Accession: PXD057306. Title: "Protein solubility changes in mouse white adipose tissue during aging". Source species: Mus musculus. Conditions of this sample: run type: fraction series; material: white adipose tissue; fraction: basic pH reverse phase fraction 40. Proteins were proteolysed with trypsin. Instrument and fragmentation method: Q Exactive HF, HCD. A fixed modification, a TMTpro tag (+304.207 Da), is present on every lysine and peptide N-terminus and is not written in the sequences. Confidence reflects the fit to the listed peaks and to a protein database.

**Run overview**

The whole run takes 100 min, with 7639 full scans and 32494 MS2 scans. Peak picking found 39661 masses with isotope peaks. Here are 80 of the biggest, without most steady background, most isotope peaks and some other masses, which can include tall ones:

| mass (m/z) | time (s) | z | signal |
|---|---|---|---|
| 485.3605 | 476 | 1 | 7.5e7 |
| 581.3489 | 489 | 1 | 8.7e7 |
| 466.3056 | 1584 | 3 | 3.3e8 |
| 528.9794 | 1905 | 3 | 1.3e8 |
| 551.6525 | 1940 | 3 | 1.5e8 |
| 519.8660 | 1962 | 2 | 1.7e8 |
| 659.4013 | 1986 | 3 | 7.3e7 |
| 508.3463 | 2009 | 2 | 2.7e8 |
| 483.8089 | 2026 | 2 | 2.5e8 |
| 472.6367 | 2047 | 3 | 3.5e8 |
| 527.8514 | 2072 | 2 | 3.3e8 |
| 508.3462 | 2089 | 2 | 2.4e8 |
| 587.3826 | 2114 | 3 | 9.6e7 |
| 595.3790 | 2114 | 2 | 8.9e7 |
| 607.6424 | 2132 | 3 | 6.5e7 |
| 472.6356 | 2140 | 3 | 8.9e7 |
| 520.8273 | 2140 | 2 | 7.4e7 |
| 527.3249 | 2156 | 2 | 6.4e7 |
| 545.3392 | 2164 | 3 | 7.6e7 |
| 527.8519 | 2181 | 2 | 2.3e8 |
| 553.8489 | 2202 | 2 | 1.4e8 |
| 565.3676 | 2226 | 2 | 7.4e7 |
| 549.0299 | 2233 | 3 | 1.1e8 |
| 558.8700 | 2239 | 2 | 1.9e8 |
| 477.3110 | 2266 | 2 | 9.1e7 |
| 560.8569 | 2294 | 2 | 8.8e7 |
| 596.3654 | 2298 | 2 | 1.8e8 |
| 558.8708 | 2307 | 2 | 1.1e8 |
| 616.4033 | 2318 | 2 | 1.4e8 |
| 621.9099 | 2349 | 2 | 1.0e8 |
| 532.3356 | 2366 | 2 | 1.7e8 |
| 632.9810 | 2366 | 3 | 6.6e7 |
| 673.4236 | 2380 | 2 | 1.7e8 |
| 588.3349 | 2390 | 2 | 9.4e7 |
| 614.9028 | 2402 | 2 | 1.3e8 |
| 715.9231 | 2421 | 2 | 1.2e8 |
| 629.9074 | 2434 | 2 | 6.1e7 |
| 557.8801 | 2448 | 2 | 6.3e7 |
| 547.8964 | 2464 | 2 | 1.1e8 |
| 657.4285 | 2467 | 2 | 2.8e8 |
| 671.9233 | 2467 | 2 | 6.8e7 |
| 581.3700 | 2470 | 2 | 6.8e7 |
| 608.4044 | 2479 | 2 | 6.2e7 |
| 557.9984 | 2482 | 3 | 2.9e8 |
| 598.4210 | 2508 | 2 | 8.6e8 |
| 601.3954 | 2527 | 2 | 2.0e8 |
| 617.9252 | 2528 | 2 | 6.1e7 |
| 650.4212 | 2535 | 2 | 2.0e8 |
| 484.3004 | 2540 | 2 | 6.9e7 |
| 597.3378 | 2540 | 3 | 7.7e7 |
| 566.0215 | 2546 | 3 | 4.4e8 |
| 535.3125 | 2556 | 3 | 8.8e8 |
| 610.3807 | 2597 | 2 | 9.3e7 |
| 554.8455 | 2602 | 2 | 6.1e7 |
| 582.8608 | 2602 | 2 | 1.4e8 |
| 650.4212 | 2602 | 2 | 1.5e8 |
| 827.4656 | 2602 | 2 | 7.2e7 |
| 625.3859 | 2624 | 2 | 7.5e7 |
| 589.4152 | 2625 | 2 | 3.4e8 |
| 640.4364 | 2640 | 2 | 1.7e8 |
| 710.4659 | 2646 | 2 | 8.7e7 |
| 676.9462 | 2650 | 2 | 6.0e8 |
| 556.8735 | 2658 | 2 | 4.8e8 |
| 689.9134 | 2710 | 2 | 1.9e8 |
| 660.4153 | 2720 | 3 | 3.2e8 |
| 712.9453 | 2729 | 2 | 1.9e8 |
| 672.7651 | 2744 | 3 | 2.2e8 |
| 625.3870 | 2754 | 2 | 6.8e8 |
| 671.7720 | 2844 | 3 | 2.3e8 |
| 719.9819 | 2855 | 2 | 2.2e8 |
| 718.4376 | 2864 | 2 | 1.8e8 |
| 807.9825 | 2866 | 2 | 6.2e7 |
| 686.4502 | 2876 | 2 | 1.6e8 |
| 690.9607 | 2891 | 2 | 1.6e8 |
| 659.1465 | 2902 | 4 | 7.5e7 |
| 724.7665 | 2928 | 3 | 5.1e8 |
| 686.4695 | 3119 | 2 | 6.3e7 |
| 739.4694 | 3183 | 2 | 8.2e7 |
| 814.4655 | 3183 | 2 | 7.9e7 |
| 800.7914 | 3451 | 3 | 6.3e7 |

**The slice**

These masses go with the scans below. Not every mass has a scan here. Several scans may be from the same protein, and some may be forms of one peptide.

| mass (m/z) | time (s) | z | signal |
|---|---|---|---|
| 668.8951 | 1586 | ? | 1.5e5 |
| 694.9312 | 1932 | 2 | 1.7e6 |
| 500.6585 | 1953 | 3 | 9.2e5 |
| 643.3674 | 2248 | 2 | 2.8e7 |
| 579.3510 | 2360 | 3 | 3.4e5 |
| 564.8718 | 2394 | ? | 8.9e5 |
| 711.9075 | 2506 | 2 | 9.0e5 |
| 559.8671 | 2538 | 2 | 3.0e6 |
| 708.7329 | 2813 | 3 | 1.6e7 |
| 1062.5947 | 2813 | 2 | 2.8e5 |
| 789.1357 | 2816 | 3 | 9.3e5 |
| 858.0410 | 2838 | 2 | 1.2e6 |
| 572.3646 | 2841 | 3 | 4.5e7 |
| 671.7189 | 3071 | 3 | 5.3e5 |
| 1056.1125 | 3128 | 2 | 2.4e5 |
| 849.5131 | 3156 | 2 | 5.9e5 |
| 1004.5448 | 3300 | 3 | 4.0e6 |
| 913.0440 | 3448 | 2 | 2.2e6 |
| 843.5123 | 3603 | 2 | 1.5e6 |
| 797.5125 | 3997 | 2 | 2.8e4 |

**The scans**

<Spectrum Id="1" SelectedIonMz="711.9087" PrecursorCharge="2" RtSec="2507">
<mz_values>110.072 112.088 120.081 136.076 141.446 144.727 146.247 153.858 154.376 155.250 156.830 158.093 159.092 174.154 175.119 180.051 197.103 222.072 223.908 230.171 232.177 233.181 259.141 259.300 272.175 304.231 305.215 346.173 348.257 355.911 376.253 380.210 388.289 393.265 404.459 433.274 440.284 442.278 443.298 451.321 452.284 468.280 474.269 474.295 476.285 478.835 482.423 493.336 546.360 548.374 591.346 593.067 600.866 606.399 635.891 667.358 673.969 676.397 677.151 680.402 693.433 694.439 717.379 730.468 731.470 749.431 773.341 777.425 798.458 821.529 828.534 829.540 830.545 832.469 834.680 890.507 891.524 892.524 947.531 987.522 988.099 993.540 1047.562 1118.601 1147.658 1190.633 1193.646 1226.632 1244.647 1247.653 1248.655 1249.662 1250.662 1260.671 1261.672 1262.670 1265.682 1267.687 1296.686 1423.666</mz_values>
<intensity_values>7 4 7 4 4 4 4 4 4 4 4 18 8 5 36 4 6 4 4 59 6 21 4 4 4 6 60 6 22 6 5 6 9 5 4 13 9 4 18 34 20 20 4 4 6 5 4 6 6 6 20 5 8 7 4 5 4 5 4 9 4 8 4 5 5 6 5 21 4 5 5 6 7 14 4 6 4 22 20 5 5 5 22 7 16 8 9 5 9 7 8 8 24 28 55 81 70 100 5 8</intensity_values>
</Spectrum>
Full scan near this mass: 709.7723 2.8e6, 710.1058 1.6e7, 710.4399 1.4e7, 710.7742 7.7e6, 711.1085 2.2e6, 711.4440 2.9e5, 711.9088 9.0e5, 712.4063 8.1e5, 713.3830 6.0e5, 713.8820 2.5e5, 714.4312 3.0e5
Labelled peaks: y1 at 175.119, y4 at 476.285, y7 at 832.469, y10 at 1047.562, b1 at 376.253, b2 at 433.274, b4 at 591.346, b5 at 777.425, b6 at 890.507, b7 at 947.531, y1-NH3 at 158.093, y2-NH3 at 259.141, y3-NH3 at 346.173, a1 at 348.257, a5 at 749.431, immonium R-NH3 at 112.088, immonium W at 159.092, whole tag at 305.215
What it could be:
  AGGTWLGISTR, almost certain, 99%

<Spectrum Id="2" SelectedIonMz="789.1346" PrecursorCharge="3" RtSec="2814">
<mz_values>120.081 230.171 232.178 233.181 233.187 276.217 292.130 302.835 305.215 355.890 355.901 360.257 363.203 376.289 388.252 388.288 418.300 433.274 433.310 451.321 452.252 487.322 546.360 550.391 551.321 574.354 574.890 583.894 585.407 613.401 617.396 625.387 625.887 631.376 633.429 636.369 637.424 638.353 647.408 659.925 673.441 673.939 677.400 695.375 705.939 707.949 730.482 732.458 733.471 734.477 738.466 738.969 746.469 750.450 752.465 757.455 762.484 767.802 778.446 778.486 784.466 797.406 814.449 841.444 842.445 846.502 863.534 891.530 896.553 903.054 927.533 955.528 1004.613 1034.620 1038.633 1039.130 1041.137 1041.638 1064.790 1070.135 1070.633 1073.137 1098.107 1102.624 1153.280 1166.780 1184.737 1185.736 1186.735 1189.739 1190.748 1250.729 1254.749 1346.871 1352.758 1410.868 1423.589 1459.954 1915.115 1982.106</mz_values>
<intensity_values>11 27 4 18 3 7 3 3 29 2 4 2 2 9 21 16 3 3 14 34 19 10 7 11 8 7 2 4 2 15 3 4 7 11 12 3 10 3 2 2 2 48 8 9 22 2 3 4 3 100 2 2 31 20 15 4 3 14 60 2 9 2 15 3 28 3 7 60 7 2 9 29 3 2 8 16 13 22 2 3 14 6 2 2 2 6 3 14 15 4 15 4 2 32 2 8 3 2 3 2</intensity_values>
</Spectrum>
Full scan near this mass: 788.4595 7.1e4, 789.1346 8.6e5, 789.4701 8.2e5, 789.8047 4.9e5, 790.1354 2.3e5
Labelled peaks: y1 at 451.321, y2 at 550.391, y3 at 637.424, y4 at 734.477, y5 at 1166.780, y5^2 at 583.894, y7 at 1410.868, y7^2 at 705.939, y8^2 at 762.484, b1 at 452.252, b2 at 551.321, b3 at 638.353, b4 at 695.375, b5 at 842.445, b6 at 955.528, y1-H2O at 433.310, y5-H2O^2 at 574.890, y7-CH4SO at 1346.871, y7-CH4SO^2 at 673.939, y8-CH4SO at 1459.954, y8-CH4SO^2 at 730.482, b2-CH4SO at 487.322, b3-CH4SO at 574.354, b4-CH4SO at 631.376, b5-CH4SO at 778.446, b6-CH4SO at 891.530, a5 at 814.449, a6 at 927.533, precursor-CH4SO^3 at 767.802, internal SGF at 292.130, internal KPS at 617.396, internal PM[+15.9949]K at 677.400, immonium F at 120.081, whole tag at 305.215
What it could be:
  M[+15.9949]VSGFIPM[+15.9949]KPSVK, almost certain, 99%

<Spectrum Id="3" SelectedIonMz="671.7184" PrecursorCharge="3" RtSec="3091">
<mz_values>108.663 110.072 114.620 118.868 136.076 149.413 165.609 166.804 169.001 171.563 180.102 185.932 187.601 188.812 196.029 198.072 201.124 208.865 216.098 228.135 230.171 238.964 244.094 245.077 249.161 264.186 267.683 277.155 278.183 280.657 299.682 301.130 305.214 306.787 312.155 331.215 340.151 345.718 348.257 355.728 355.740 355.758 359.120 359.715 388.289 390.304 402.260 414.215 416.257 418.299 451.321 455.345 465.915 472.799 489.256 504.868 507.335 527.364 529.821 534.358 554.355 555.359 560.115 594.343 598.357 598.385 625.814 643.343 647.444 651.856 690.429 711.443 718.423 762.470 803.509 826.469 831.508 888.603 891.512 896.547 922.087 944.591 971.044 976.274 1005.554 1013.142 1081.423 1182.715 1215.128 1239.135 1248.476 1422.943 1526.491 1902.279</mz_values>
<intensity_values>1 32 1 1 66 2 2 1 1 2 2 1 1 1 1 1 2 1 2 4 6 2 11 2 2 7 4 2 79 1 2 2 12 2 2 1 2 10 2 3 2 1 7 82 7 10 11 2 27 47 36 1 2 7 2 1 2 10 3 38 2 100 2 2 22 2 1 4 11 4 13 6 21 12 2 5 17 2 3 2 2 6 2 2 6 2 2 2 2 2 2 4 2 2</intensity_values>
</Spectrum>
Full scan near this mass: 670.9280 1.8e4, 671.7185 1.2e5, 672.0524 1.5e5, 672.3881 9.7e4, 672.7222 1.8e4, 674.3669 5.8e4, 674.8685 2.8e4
Labelled peaks: y1 at 451.321, y2 at 598.357, y2^2 at 299.682, y3 at 711.443, y4 at 826.469, b1 at 418.299, b2 at 555.359, b2^2 at 278.183, b3 at 718.423, b3^2 at 359.715, b4 at 831.508, b4^2 at 416.257, b5 at 944.591, b5^2 at 472.799, b6^2 at 529.821, b7^2 at 594.343, b8^2 at 651.856, y2-CH4SO at 534.358, y2-CH4SO^2 at 267.683, y3-CH4SO at 647.444, y4-CH4SO at 762.470, y5-CH4SO at 891.512, y6-CH4SO at 1005.554, b8-NH3^2 at 643.343, a1 at 390.304, a2 at 527.364, a3 at 690.429, a4 at 803.509, internal NE-CO at 216.098, internal LN at 228.135, internal NE at 244.094, internal ED at 245.077, internal YL-CO at 249.161, internal YL at 277.155, internal HY at 301.130, internal NED at 359.120, internal HYL at 414.215, immonium H at 110.072, immonium Y at 136.076, whole tag at 305.214
What it could be:
  IHYLLNEDIM[+15.9949]K, almost certain, 99%

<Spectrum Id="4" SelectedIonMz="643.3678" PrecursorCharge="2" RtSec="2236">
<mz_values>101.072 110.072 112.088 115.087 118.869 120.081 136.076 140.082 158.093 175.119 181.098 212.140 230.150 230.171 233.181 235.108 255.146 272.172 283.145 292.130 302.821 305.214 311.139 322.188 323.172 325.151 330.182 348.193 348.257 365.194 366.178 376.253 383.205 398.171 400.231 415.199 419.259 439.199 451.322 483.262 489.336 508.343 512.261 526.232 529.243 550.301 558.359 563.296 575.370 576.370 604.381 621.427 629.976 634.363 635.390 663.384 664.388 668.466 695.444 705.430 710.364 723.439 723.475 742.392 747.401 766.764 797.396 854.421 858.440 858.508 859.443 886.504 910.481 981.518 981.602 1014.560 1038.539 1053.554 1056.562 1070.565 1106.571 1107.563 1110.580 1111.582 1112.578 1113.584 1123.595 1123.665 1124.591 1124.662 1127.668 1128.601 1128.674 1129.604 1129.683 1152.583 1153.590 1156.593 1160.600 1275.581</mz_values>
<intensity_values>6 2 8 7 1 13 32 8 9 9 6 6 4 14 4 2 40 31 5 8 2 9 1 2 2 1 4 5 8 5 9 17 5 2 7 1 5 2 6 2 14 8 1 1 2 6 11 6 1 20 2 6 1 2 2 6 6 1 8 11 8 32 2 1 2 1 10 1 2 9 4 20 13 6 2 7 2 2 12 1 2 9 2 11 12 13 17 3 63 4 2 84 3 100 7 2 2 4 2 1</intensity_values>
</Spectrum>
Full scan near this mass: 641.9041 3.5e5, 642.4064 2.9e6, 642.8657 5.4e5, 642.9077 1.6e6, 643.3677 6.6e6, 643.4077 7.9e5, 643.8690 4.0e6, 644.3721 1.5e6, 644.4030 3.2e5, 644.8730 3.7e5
Labelled peaks: y1 at 175.119, y2 at 272.172, y3 at 400.231, y4 at 563.296, y5 at 710.364, y6 at 797.396, y7 at 910.481, b1 at 376.253, b2 at 489.336, b3 at 576.370, b4 at 723.439, b5 at 886.504, b6 at 1014.560, y1-NH3 at 158.093, y2-NH3 at 255.146, y3-NH3 at 383.205, b3-H2O at 558.359, b4-H2O at 705.430, a1 at 348.257, a4 at 695.444, a5 at 858.508, precursor-H2O^2 at 634.363, internal LSF-H2O at 330.182, internal LSF at 348.193, internal SFY at 398.171, internal FYQ at 439.199, internal SFYQ at 526.232, immonium Q at 101.072, immonium R-NH3 at 112.088, immonium F at 120.081, immonium Y at 136.076, whole tag at 305.214
What it could be:
  ALSFYQPR, almost certain, 99%

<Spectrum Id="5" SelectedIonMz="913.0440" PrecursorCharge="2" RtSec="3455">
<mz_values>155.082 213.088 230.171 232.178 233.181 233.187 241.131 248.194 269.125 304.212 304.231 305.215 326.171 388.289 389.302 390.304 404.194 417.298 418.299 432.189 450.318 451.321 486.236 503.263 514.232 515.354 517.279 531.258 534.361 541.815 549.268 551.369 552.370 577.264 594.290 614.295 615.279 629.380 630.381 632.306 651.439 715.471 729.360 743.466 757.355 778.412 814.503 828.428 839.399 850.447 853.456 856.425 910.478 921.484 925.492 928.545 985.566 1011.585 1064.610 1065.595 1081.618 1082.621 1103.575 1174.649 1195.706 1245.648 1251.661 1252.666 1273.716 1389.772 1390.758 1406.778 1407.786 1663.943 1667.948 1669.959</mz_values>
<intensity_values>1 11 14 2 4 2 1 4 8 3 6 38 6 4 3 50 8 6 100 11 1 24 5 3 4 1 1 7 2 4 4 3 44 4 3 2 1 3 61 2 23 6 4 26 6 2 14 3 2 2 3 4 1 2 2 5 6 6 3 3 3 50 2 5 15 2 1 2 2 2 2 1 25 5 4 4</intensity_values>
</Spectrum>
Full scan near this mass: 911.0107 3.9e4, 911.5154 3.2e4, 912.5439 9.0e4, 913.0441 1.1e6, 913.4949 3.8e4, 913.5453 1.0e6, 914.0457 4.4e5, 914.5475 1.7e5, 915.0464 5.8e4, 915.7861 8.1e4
Labelled peaks: y1 at 451.321, y2 at 552.370, y3 at 651.439, y4 at 814.503, y5 at 928.545, y6 at 985.566, y7 at 1082.621, y7^2 at 541.815, y8 at 1195.706, y10 at 1407.786, b1 at 418.299, b2 at 515.354, b3 at 630.381, b4 at 743.466, b7 at 1011.585, b8 at 1174.649, b9 at 1273.716, y2-H2O at 534.361, y7-H2O at 1064.610, y7-NH3 at 1065.595, y10-H2O at 1389.772, y10-NH3 at 1390.758, a1 at 390.304, a4 at 715.471, internal PG at 155.082, internal PD at 213.088, internal PGN at 269.125, internal PDL at 326.171, internal PGNY at 432.189, internal PGNYV at 531.258, internal PDLPGN at 594.290, internal PGNYVT at 632.306, whole tag at 305.215
What it could be:
  LPDLPGNYVTK, almost certain, 99%

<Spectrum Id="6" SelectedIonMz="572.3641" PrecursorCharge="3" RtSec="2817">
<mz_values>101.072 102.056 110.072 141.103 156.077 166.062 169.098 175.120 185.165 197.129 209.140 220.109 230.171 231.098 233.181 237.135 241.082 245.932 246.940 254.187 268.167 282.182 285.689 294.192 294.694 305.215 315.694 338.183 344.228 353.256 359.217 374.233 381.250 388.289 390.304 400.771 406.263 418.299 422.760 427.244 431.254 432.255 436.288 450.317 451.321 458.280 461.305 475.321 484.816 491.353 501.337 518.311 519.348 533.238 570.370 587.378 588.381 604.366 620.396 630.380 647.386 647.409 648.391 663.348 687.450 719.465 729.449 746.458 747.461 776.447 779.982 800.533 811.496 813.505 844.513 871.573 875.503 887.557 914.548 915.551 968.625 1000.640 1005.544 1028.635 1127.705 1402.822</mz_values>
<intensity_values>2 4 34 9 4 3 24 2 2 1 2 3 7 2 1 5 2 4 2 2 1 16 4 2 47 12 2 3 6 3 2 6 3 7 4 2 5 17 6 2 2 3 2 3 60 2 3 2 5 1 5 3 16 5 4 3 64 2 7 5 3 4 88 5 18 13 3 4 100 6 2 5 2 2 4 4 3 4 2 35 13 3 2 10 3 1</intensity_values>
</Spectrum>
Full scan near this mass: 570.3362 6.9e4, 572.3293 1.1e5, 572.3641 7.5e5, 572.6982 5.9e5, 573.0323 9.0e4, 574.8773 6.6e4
Labelled peaks: y1 at 451.321, y2 at 588.381, y2^2 at 294.694, y3 at 687.450, y3^2 at 344.228, y4 at 800.533, y4^2 at 400.771, y5 at 871.573, y5^2 at 436.288, y6 at 968.625, y6^2 at 484.816, b1 at 418.299, b2 at 519.348, b3 at 648.391, b4 at 747.461, b5 at 844.513, b6 at 915.551, b7 at 1028.635, b8 at 1127.705, y2-H2O at 570.370, b2-H2O at 501.337, b3-H2O at 630.380, b4-H2O at 729.449, a1 at 390.304, a2 at 491.353, a3 at 620.396, a4 at 719.465, a6 at 887.557, a7 at 1000.640, internal PA-CO at 141.103, internal PA at 169.098, internal VP at 197.129, internal VH-CO at 209.140, internal TE at 231.098, internal VH at 237.135, internal VPA at 268.167, internal PAL at 282.182, internal VPAL at 381.250, internal PALVH at 518.311, immonium E at 102.056, immonium H at 110.072, whole tag at 305.215
What it could be:
  LTEVPALVHK, almost certain, 99%

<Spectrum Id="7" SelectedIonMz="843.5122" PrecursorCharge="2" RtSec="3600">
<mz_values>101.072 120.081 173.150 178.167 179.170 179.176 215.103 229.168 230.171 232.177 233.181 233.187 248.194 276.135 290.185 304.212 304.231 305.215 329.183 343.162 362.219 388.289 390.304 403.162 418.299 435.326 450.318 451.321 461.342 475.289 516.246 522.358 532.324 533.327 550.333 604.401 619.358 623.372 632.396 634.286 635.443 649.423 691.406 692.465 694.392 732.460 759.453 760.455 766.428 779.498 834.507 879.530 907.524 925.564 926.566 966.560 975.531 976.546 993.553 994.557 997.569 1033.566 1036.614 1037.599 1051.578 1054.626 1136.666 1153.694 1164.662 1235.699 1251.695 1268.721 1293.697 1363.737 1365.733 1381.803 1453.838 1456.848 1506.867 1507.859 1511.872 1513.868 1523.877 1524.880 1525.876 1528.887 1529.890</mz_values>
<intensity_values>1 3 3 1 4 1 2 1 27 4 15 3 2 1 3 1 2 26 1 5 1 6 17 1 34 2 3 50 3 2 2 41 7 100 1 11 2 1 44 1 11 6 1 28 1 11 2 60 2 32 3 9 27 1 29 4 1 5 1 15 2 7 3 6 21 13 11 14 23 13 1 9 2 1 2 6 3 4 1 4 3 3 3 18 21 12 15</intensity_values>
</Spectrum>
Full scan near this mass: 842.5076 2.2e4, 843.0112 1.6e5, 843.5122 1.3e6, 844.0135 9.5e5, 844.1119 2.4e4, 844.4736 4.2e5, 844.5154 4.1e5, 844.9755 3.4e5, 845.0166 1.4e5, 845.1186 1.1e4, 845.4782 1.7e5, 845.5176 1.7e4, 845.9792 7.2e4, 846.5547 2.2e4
Labelled peaks: y1 at 451.321, y2 at 522.358, y3 at 635.443, y4 at 692.465, y5 at 779.498, y6 at 926.566, y7 at 1054.626, y8 at 1153.694, y9 at 1268.721, b1 at 418.299, b2 at 533.327, b3 at 632.396, b4 at 760.455, b5 at 907.524, b6 at 994.557, b7 at 1051.578, b8 at 1164.662, b9 at 1235.699, y7-H2O at 1036.614, y7-NH3 at 1037.599, y8-NH3 at 1136.666, y9-NH3 at 1251.695, b6-H2O at 976.546, b7-H2O at 1033.566, a1 at 390.304, a3 at 604.401, a4 at 732.460, a5 at 879.530, a6 at 966.560, precursor-H2O^2 at 834.507, internal DV at 215.103, internal QF at 276.135, internal SGLA at 329.183, internal DVQ at 343.162, immonium Q at 101.072, immonium F at 120.081, whole tag at 305.215
What it could be:
  LDVQFSGLAK, almost certain, 99%

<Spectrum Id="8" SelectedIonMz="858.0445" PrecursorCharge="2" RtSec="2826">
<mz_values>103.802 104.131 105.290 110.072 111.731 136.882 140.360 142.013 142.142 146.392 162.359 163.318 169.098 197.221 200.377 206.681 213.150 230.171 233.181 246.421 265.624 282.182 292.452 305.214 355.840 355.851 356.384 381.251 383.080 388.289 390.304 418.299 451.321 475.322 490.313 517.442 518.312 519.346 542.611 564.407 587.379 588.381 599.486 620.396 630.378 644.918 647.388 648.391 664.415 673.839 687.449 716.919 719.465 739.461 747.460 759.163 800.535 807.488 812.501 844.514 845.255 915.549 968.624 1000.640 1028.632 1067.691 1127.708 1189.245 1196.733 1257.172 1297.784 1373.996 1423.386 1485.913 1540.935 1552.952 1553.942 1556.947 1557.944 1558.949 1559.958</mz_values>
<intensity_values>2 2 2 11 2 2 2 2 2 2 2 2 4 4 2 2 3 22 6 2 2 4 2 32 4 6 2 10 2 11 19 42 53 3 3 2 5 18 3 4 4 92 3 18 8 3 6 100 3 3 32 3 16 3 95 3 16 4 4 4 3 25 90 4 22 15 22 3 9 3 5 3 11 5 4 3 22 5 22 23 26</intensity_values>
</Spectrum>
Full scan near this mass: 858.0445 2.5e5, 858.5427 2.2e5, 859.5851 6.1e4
The same neutral mass as scan 6, in a different charge state and at about the same time. Recurring here: scan 6's b6, b7, b8, y1, y2, y3, y4 and y6.
Labelled peaks: y1 at 451.321, y2 at 588.381, y3 at 687.449, y4 at 800.535, y6 at 968.624, y7 at 1067.691, y8 at 1196.733, y9 at 1297.784, b1 at 418.299, b2 at 519.346, b3 at 648.391, b4 at 747.460, b5 at 844.514, b6 at 915.549, b7 at 1028.632, b8 at 1127.708, b3-H2O at 630.378, a1 at 390.304, a3 at 620.396, a4 at 719.465, a7 at 1000.640, internal PA at 169.098, internal PAL at 282.182, internal VPAL at 381.251, internal PALVH at 518.312, immonium H at 110.072, whole tag at 305.214
What it could be:
  LTEVPALVHK, almost certain, 99%

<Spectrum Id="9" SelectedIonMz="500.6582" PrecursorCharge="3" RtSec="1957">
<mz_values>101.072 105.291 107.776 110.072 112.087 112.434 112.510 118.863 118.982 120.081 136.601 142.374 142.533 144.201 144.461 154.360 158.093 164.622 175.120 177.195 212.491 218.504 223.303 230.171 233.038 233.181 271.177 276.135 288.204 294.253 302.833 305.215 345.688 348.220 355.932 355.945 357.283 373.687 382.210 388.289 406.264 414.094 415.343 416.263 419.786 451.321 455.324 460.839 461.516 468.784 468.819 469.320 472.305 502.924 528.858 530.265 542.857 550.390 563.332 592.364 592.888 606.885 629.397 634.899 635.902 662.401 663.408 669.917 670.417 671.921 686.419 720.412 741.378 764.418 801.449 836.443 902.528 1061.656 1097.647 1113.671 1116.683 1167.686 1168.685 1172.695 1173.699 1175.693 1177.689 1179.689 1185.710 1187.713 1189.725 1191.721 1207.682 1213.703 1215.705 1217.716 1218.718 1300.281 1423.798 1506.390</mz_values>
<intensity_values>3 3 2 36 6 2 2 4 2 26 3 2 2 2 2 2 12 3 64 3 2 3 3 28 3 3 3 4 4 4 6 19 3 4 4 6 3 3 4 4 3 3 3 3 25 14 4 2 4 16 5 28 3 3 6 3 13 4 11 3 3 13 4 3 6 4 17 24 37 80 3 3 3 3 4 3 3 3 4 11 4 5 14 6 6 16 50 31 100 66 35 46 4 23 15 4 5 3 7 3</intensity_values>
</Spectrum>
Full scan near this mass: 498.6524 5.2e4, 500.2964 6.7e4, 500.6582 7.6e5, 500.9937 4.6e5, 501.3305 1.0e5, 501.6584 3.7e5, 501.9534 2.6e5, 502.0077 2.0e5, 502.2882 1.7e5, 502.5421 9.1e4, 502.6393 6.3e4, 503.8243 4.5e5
Labelled peaks: y1 at 175.120, y2 at 288.204, y3 at 416.263, y4 at 563.332, y5 at 662.401, b1 at 406.264, b2^2 at 419.786, b3^2 at 469.320, b4^2 at 542.857, b5^2 at 606.885, y1-NH3 at 158.093, y2-NH3 at 271.177, immonium Q at 101.072, immonium R-NH3 at 112.087, immonium F at 120.081, whole tag at 305.215
What it could be:
  TKVFQLR, almost certain, 99%

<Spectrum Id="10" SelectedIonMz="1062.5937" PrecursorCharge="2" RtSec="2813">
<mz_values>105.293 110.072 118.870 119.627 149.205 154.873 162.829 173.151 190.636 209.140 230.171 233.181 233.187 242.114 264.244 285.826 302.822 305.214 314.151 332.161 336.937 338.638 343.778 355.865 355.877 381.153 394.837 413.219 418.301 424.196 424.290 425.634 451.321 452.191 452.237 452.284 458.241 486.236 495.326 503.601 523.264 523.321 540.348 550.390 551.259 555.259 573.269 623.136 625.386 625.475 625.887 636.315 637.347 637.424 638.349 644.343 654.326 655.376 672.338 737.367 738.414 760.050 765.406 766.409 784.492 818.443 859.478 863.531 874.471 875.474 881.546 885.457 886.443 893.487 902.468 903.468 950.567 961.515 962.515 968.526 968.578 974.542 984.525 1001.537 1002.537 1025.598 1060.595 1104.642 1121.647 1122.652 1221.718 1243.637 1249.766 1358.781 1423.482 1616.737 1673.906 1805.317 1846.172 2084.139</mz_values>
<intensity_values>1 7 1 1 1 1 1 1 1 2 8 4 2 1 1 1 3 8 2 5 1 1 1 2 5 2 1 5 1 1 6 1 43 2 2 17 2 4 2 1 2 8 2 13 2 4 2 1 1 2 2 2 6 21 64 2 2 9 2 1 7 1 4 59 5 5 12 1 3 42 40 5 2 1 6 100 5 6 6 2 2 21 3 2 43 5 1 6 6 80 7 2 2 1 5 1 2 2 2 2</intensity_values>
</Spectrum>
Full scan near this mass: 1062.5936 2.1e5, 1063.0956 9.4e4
Labelled peaks: y1 at 451.321, y2 at 550.390, y3 at 637.424, y4 at 784.492, y5 at 881.546, y6 at 968.578, y7 at 1025.598, y8 at 1122.652, y9 at 1221.718, y10 at 1358.781, b1 at 452.284, b2 at 523.321, b3 at 638.349, b4 at 766.409, b5 at 903.468, b6 at 1002.537, b9 at 1243.637, y5-H2O at 863.531, y6-H2O at 950.567, y8-H2O at 1104.642, b5-H2O at 885.457, b5-NH3 at 886.443, b6-H2O at 984.525, a1 at 424.290, a2 at 495.326, a4 at 738.414, a5 at 875.474, a6 at 974.542, internal PGS at 242.114, internal SPF-H2O at 314.151, internal SPF at 332.161, internal DQH at 381.153, internal ADQH at 452.191, internal PGSPF at 486.236, internal PGSPFS at 573.269, immonium H at 110.072, whole tag at 305.214
What it could be:
  FADQHVPGSPFSVK, almost certain, 99%

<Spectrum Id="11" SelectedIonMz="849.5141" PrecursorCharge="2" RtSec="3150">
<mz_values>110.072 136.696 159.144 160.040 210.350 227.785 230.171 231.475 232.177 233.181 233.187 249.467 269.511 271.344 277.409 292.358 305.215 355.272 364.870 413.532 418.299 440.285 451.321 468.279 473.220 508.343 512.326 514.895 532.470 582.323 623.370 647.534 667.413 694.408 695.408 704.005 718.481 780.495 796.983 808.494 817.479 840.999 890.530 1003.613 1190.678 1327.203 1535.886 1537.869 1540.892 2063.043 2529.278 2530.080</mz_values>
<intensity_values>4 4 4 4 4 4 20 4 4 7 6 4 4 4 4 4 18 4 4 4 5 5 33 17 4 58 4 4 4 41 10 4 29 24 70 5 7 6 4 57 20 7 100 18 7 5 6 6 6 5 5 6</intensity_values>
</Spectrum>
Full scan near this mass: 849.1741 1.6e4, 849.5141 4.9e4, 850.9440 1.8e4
Labelled peaks: y1 at 451.321, y2 at 508.343, y3 at 623.370, y4 at 694.408, y6 at 890.530, y7 at 1003.613, b1 at 468.279, b2 at 582.323, b3 at 695.408, b4 at 808.494, b8 at 1190.678, a1 at 440.285, a3 at 667.413, a4 at 780.495, precursor-NH3^2 at 840.999, whole tag at 305.215
What it could be:
  YNILPVADGK, almost certain, 99%

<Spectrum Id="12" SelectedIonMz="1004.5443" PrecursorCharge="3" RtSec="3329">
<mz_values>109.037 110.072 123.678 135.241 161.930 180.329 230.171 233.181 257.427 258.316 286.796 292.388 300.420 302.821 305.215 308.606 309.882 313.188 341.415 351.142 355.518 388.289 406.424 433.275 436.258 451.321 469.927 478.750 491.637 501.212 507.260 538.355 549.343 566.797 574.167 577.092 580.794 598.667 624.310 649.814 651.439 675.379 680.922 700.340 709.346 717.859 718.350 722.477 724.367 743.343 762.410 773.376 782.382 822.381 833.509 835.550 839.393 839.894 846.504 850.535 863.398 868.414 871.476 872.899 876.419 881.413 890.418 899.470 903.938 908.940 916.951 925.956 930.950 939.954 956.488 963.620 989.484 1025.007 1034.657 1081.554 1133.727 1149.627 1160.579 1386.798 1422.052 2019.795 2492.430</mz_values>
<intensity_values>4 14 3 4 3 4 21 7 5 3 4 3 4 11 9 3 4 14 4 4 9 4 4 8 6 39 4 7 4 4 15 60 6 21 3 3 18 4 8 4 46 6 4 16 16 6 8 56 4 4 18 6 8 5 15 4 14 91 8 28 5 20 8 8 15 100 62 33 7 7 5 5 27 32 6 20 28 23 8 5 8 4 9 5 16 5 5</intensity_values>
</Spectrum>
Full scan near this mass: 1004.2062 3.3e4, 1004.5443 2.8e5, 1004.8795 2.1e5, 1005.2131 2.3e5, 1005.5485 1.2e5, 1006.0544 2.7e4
Labelled peaks: y1 at 451.321, y2 at 538.355, y3 at 651.439, y4 at 722.477, y5 at 850.535, y6 at 963.620, y7 at 1034.657, y8 at 1133.727, b1 at 433.275, b3 at 675.379, b4 at 762.410, b5 at 899.470, b6 at 956.488, b6^2 at 478.750, b7^2 at 507.260, b8 at 1160.579, b8^2 at 580.794, b9^2 at 624.310, b11^2 at 718.350, b12^2 at 782.382, b13^2 at 839.894, b14^2 at 890.418, b15^2 at 939.954, b16^2 at 989.484, b17^2 at 1025.007, b18^2 at 1081.554, y5-NH3 at 833.509, b11-H2O^2 at 709.346, b12-H2O^2 at 773.376, b14-H2O^2 at 881.413, b15-H2O^2 at 930.950, a5 at 871.476, internal ALQ at 313.188, immonium H at 110.072, whole tag at 305.215
What it could be:
  QQNSHGGFSSTQDTVVALQALSK, almost certain, 99%

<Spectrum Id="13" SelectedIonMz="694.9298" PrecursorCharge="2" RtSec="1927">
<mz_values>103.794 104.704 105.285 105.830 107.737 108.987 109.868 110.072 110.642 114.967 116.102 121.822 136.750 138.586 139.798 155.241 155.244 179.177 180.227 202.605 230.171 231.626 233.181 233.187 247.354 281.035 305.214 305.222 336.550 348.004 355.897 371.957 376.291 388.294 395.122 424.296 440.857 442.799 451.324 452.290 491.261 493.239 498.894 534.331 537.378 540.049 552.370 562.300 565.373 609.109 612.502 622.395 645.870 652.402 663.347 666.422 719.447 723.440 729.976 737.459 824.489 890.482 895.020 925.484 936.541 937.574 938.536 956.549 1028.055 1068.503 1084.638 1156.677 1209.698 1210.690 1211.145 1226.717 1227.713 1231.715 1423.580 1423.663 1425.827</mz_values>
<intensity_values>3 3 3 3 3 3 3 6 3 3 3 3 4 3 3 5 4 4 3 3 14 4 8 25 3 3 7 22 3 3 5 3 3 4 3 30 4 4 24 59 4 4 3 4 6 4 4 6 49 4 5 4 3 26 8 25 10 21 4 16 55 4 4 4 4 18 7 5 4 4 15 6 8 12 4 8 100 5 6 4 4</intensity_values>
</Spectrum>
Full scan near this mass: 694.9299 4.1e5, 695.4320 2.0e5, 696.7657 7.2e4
Labelled peaks: y1 at 451.324, y3 at 652.402, y4 at 723.440, y6 at 937.574, b1 at 452.290, b2 at 565.373, b3 at 666.422, b4 at 737.459, b5 at 824.489, b6 at 938.536, b4-H2O at 719.447, a1 at 424.296, a2 at 537.378
What it could be:
  FITASNK, almost certain, 99%

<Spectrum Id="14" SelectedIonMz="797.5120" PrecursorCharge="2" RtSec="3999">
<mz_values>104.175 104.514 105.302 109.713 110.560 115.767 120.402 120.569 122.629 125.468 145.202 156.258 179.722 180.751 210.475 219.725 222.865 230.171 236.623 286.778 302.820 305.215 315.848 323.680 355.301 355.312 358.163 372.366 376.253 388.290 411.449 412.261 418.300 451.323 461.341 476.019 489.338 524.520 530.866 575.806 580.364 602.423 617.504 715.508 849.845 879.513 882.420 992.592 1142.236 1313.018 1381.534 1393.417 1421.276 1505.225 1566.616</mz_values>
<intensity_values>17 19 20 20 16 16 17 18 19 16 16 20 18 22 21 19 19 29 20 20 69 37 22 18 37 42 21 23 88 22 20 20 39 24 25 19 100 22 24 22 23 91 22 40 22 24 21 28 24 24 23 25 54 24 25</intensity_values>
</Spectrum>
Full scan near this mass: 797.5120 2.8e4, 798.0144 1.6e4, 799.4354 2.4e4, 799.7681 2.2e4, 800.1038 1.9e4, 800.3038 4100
Labelled peaks: y1 at 451.323, y2 at 580.364, y5 at 879.513, y6 at 992.592, b1 at 376.253, b2 at 489.338, b3 at 602.423, b4 at 715.508, a2 at 461.341, whole tag at 305.215
What it could be:
  ALILGELEK, almost certain, 99%

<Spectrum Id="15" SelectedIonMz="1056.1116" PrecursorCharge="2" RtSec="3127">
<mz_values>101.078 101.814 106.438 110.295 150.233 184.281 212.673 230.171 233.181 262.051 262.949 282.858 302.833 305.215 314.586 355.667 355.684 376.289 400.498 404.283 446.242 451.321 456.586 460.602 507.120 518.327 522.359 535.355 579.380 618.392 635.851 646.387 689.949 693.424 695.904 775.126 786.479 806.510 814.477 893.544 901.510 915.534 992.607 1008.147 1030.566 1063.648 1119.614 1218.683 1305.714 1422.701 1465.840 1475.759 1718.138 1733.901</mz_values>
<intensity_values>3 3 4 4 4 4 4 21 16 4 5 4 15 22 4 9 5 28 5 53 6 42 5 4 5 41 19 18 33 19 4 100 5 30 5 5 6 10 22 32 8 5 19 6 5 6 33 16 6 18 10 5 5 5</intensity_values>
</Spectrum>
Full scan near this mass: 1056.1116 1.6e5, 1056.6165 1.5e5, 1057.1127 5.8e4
Labelled peaks: y1 at 451.321, y2 at 522.359, y3 at 579.380, y4 at 693.424, y5 at 806.510, y6 at 893.544, y7 at 992.607, y8 at 1063.648, y12 at 1465.840, b1 at 404.283, b2 at 518.327, b3 at 646.387, b5 at 814.477, b6 at 901.510, b8 at 1119.614, b9 at 1218.683, b10 at 1305.714, b7-H2O at 1030.566, a1 at 376.289, a3 at 618.392, a5 at 786.479, whole tag at 305.215
What it could be:
  VNQPASFAVSLNGAK, almost certain, 99%

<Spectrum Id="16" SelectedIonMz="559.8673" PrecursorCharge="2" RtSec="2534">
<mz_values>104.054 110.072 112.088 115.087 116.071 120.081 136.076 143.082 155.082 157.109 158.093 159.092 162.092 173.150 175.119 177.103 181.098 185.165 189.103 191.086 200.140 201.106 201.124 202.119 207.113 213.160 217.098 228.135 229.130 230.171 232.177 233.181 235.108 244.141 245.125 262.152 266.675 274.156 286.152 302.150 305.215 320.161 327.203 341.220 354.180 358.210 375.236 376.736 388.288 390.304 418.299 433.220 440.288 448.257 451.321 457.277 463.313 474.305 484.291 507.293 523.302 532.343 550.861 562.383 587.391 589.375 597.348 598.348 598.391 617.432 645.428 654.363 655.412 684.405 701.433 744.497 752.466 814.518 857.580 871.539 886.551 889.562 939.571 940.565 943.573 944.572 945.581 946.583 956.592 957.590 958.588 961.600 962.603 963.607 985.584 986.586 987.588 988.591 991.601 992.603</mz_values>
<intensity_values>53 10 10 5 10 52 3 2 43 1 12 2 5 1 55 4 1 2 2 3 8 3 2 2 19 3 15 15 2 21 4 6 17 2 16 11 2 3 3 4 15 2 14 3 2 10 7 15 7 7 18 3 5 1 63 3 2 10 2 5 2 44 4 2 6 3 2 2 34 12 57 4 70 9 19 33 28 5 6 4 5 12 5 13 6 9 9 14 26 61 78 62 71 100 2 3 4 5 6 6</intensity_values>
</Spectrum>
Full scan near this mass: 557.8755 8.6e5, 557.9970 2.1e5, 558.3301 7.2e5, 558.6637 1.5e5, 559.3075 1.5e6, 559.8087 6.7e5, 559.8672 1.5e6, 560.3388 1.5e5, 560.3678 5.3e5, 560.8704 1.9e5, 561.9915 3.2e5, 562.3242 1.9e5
Labelled peaks: y1 at 175.119, y2 at 262.152, y3 at 375.236, y4 at 474.305, y5 at 587.391, y6 at 701.433, b1 at 418.299, b2 at 532.343, b3 at 645.428, b4 at 744.497, b5 at 857.580, y1-H2O at 157.109, y1-NH3 at 158.093, y2-H2O at 244.141, y2-NH3 at 245.125, y3-NH3 at 358.210, y4-NH3 at 457.277, y6-NH3 at 684.405, a1 at 390.304, a3 at 617.432, precursor-H2O^2 at 550.861, internal NIV at 327.203, internal NIVL at 440.288, immonium R-NH3 at 112.088, whole tag at 305.215
What it could be:
  INIVLSR, about even, 50%
  LNLVLSR, about even, 50%

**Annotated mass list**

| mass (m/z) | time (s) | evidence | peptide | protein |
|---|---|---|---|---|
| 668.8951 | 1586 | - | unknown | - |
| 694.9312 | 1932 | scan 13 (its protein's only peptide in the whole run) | FITASNK | Ceacam10 (rests on one peptide) |
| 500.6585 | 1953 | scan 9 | TKVFQLR | Pzp |
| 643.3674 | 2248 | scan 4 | ALSFYQPR | Pzp |
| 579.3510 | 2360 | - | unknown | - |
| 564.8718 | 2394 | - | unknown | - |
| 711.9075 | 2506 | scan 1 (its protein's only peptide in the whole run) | AGGTWLGISTR | Tango2 (rests on one peptide) |
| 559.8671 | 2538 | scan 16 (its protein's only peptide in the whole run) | INIVLSR (I or L uncertain) | Dhfr (or a close relative) (rests on one peptide) |
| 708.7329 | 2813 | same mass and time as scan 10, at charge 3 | FADQHVPGSPFSVK | Flna |
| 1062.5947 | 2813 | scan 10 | FADQHVPGSPFSVK | Flna |
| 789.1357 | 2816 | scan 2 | M[+15.9949]VSGFIPM[+15.9949]KPSVK | Pzp |
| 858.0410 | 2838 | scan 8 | LTEVPALVHK | Pzp |
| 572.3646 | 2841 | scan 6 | LTEVPALVHK | Pzp |
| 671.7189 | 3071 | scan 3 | IHYLLNEDIM[+15.9949]K | Pzp |
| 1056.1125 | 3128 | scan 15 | VNQPASFAVSLNGAK | Flna |
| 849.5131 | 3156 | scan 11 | YNILPVADGK | Pzp |
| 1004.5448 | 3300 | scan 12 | QQNSHGGFSSTQDTVVALQALSK | Pzp |
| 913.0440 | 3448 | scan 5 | LPDLPGNYVTK | Pzp |
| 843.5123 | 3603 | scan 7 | LDVQFSGLAK | Flna |
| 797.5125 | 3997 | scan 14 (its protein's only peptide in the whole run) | ALILGELEK | Oaf (rests on one peptide) |

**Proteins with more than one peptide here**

- Scans 2, 3, 4, 5, 6, 8, 9, 11 and 12: 8 peptides of Pregnancy zone protein (Pzp, Q61838). These scans cover residues 305-311, 477-487, 899-908, 1206-1213, 1259-1281, 1323-1333, 1348-1357 and 1404-1416 of its 1495 residues.
- Scans 7, 10 and 15: 3 peptides of Filamin-A (Flna, Q8BTM8). These scans cover residues 907-916, 2120-2133 and 2347-2361 of its 2647 residues.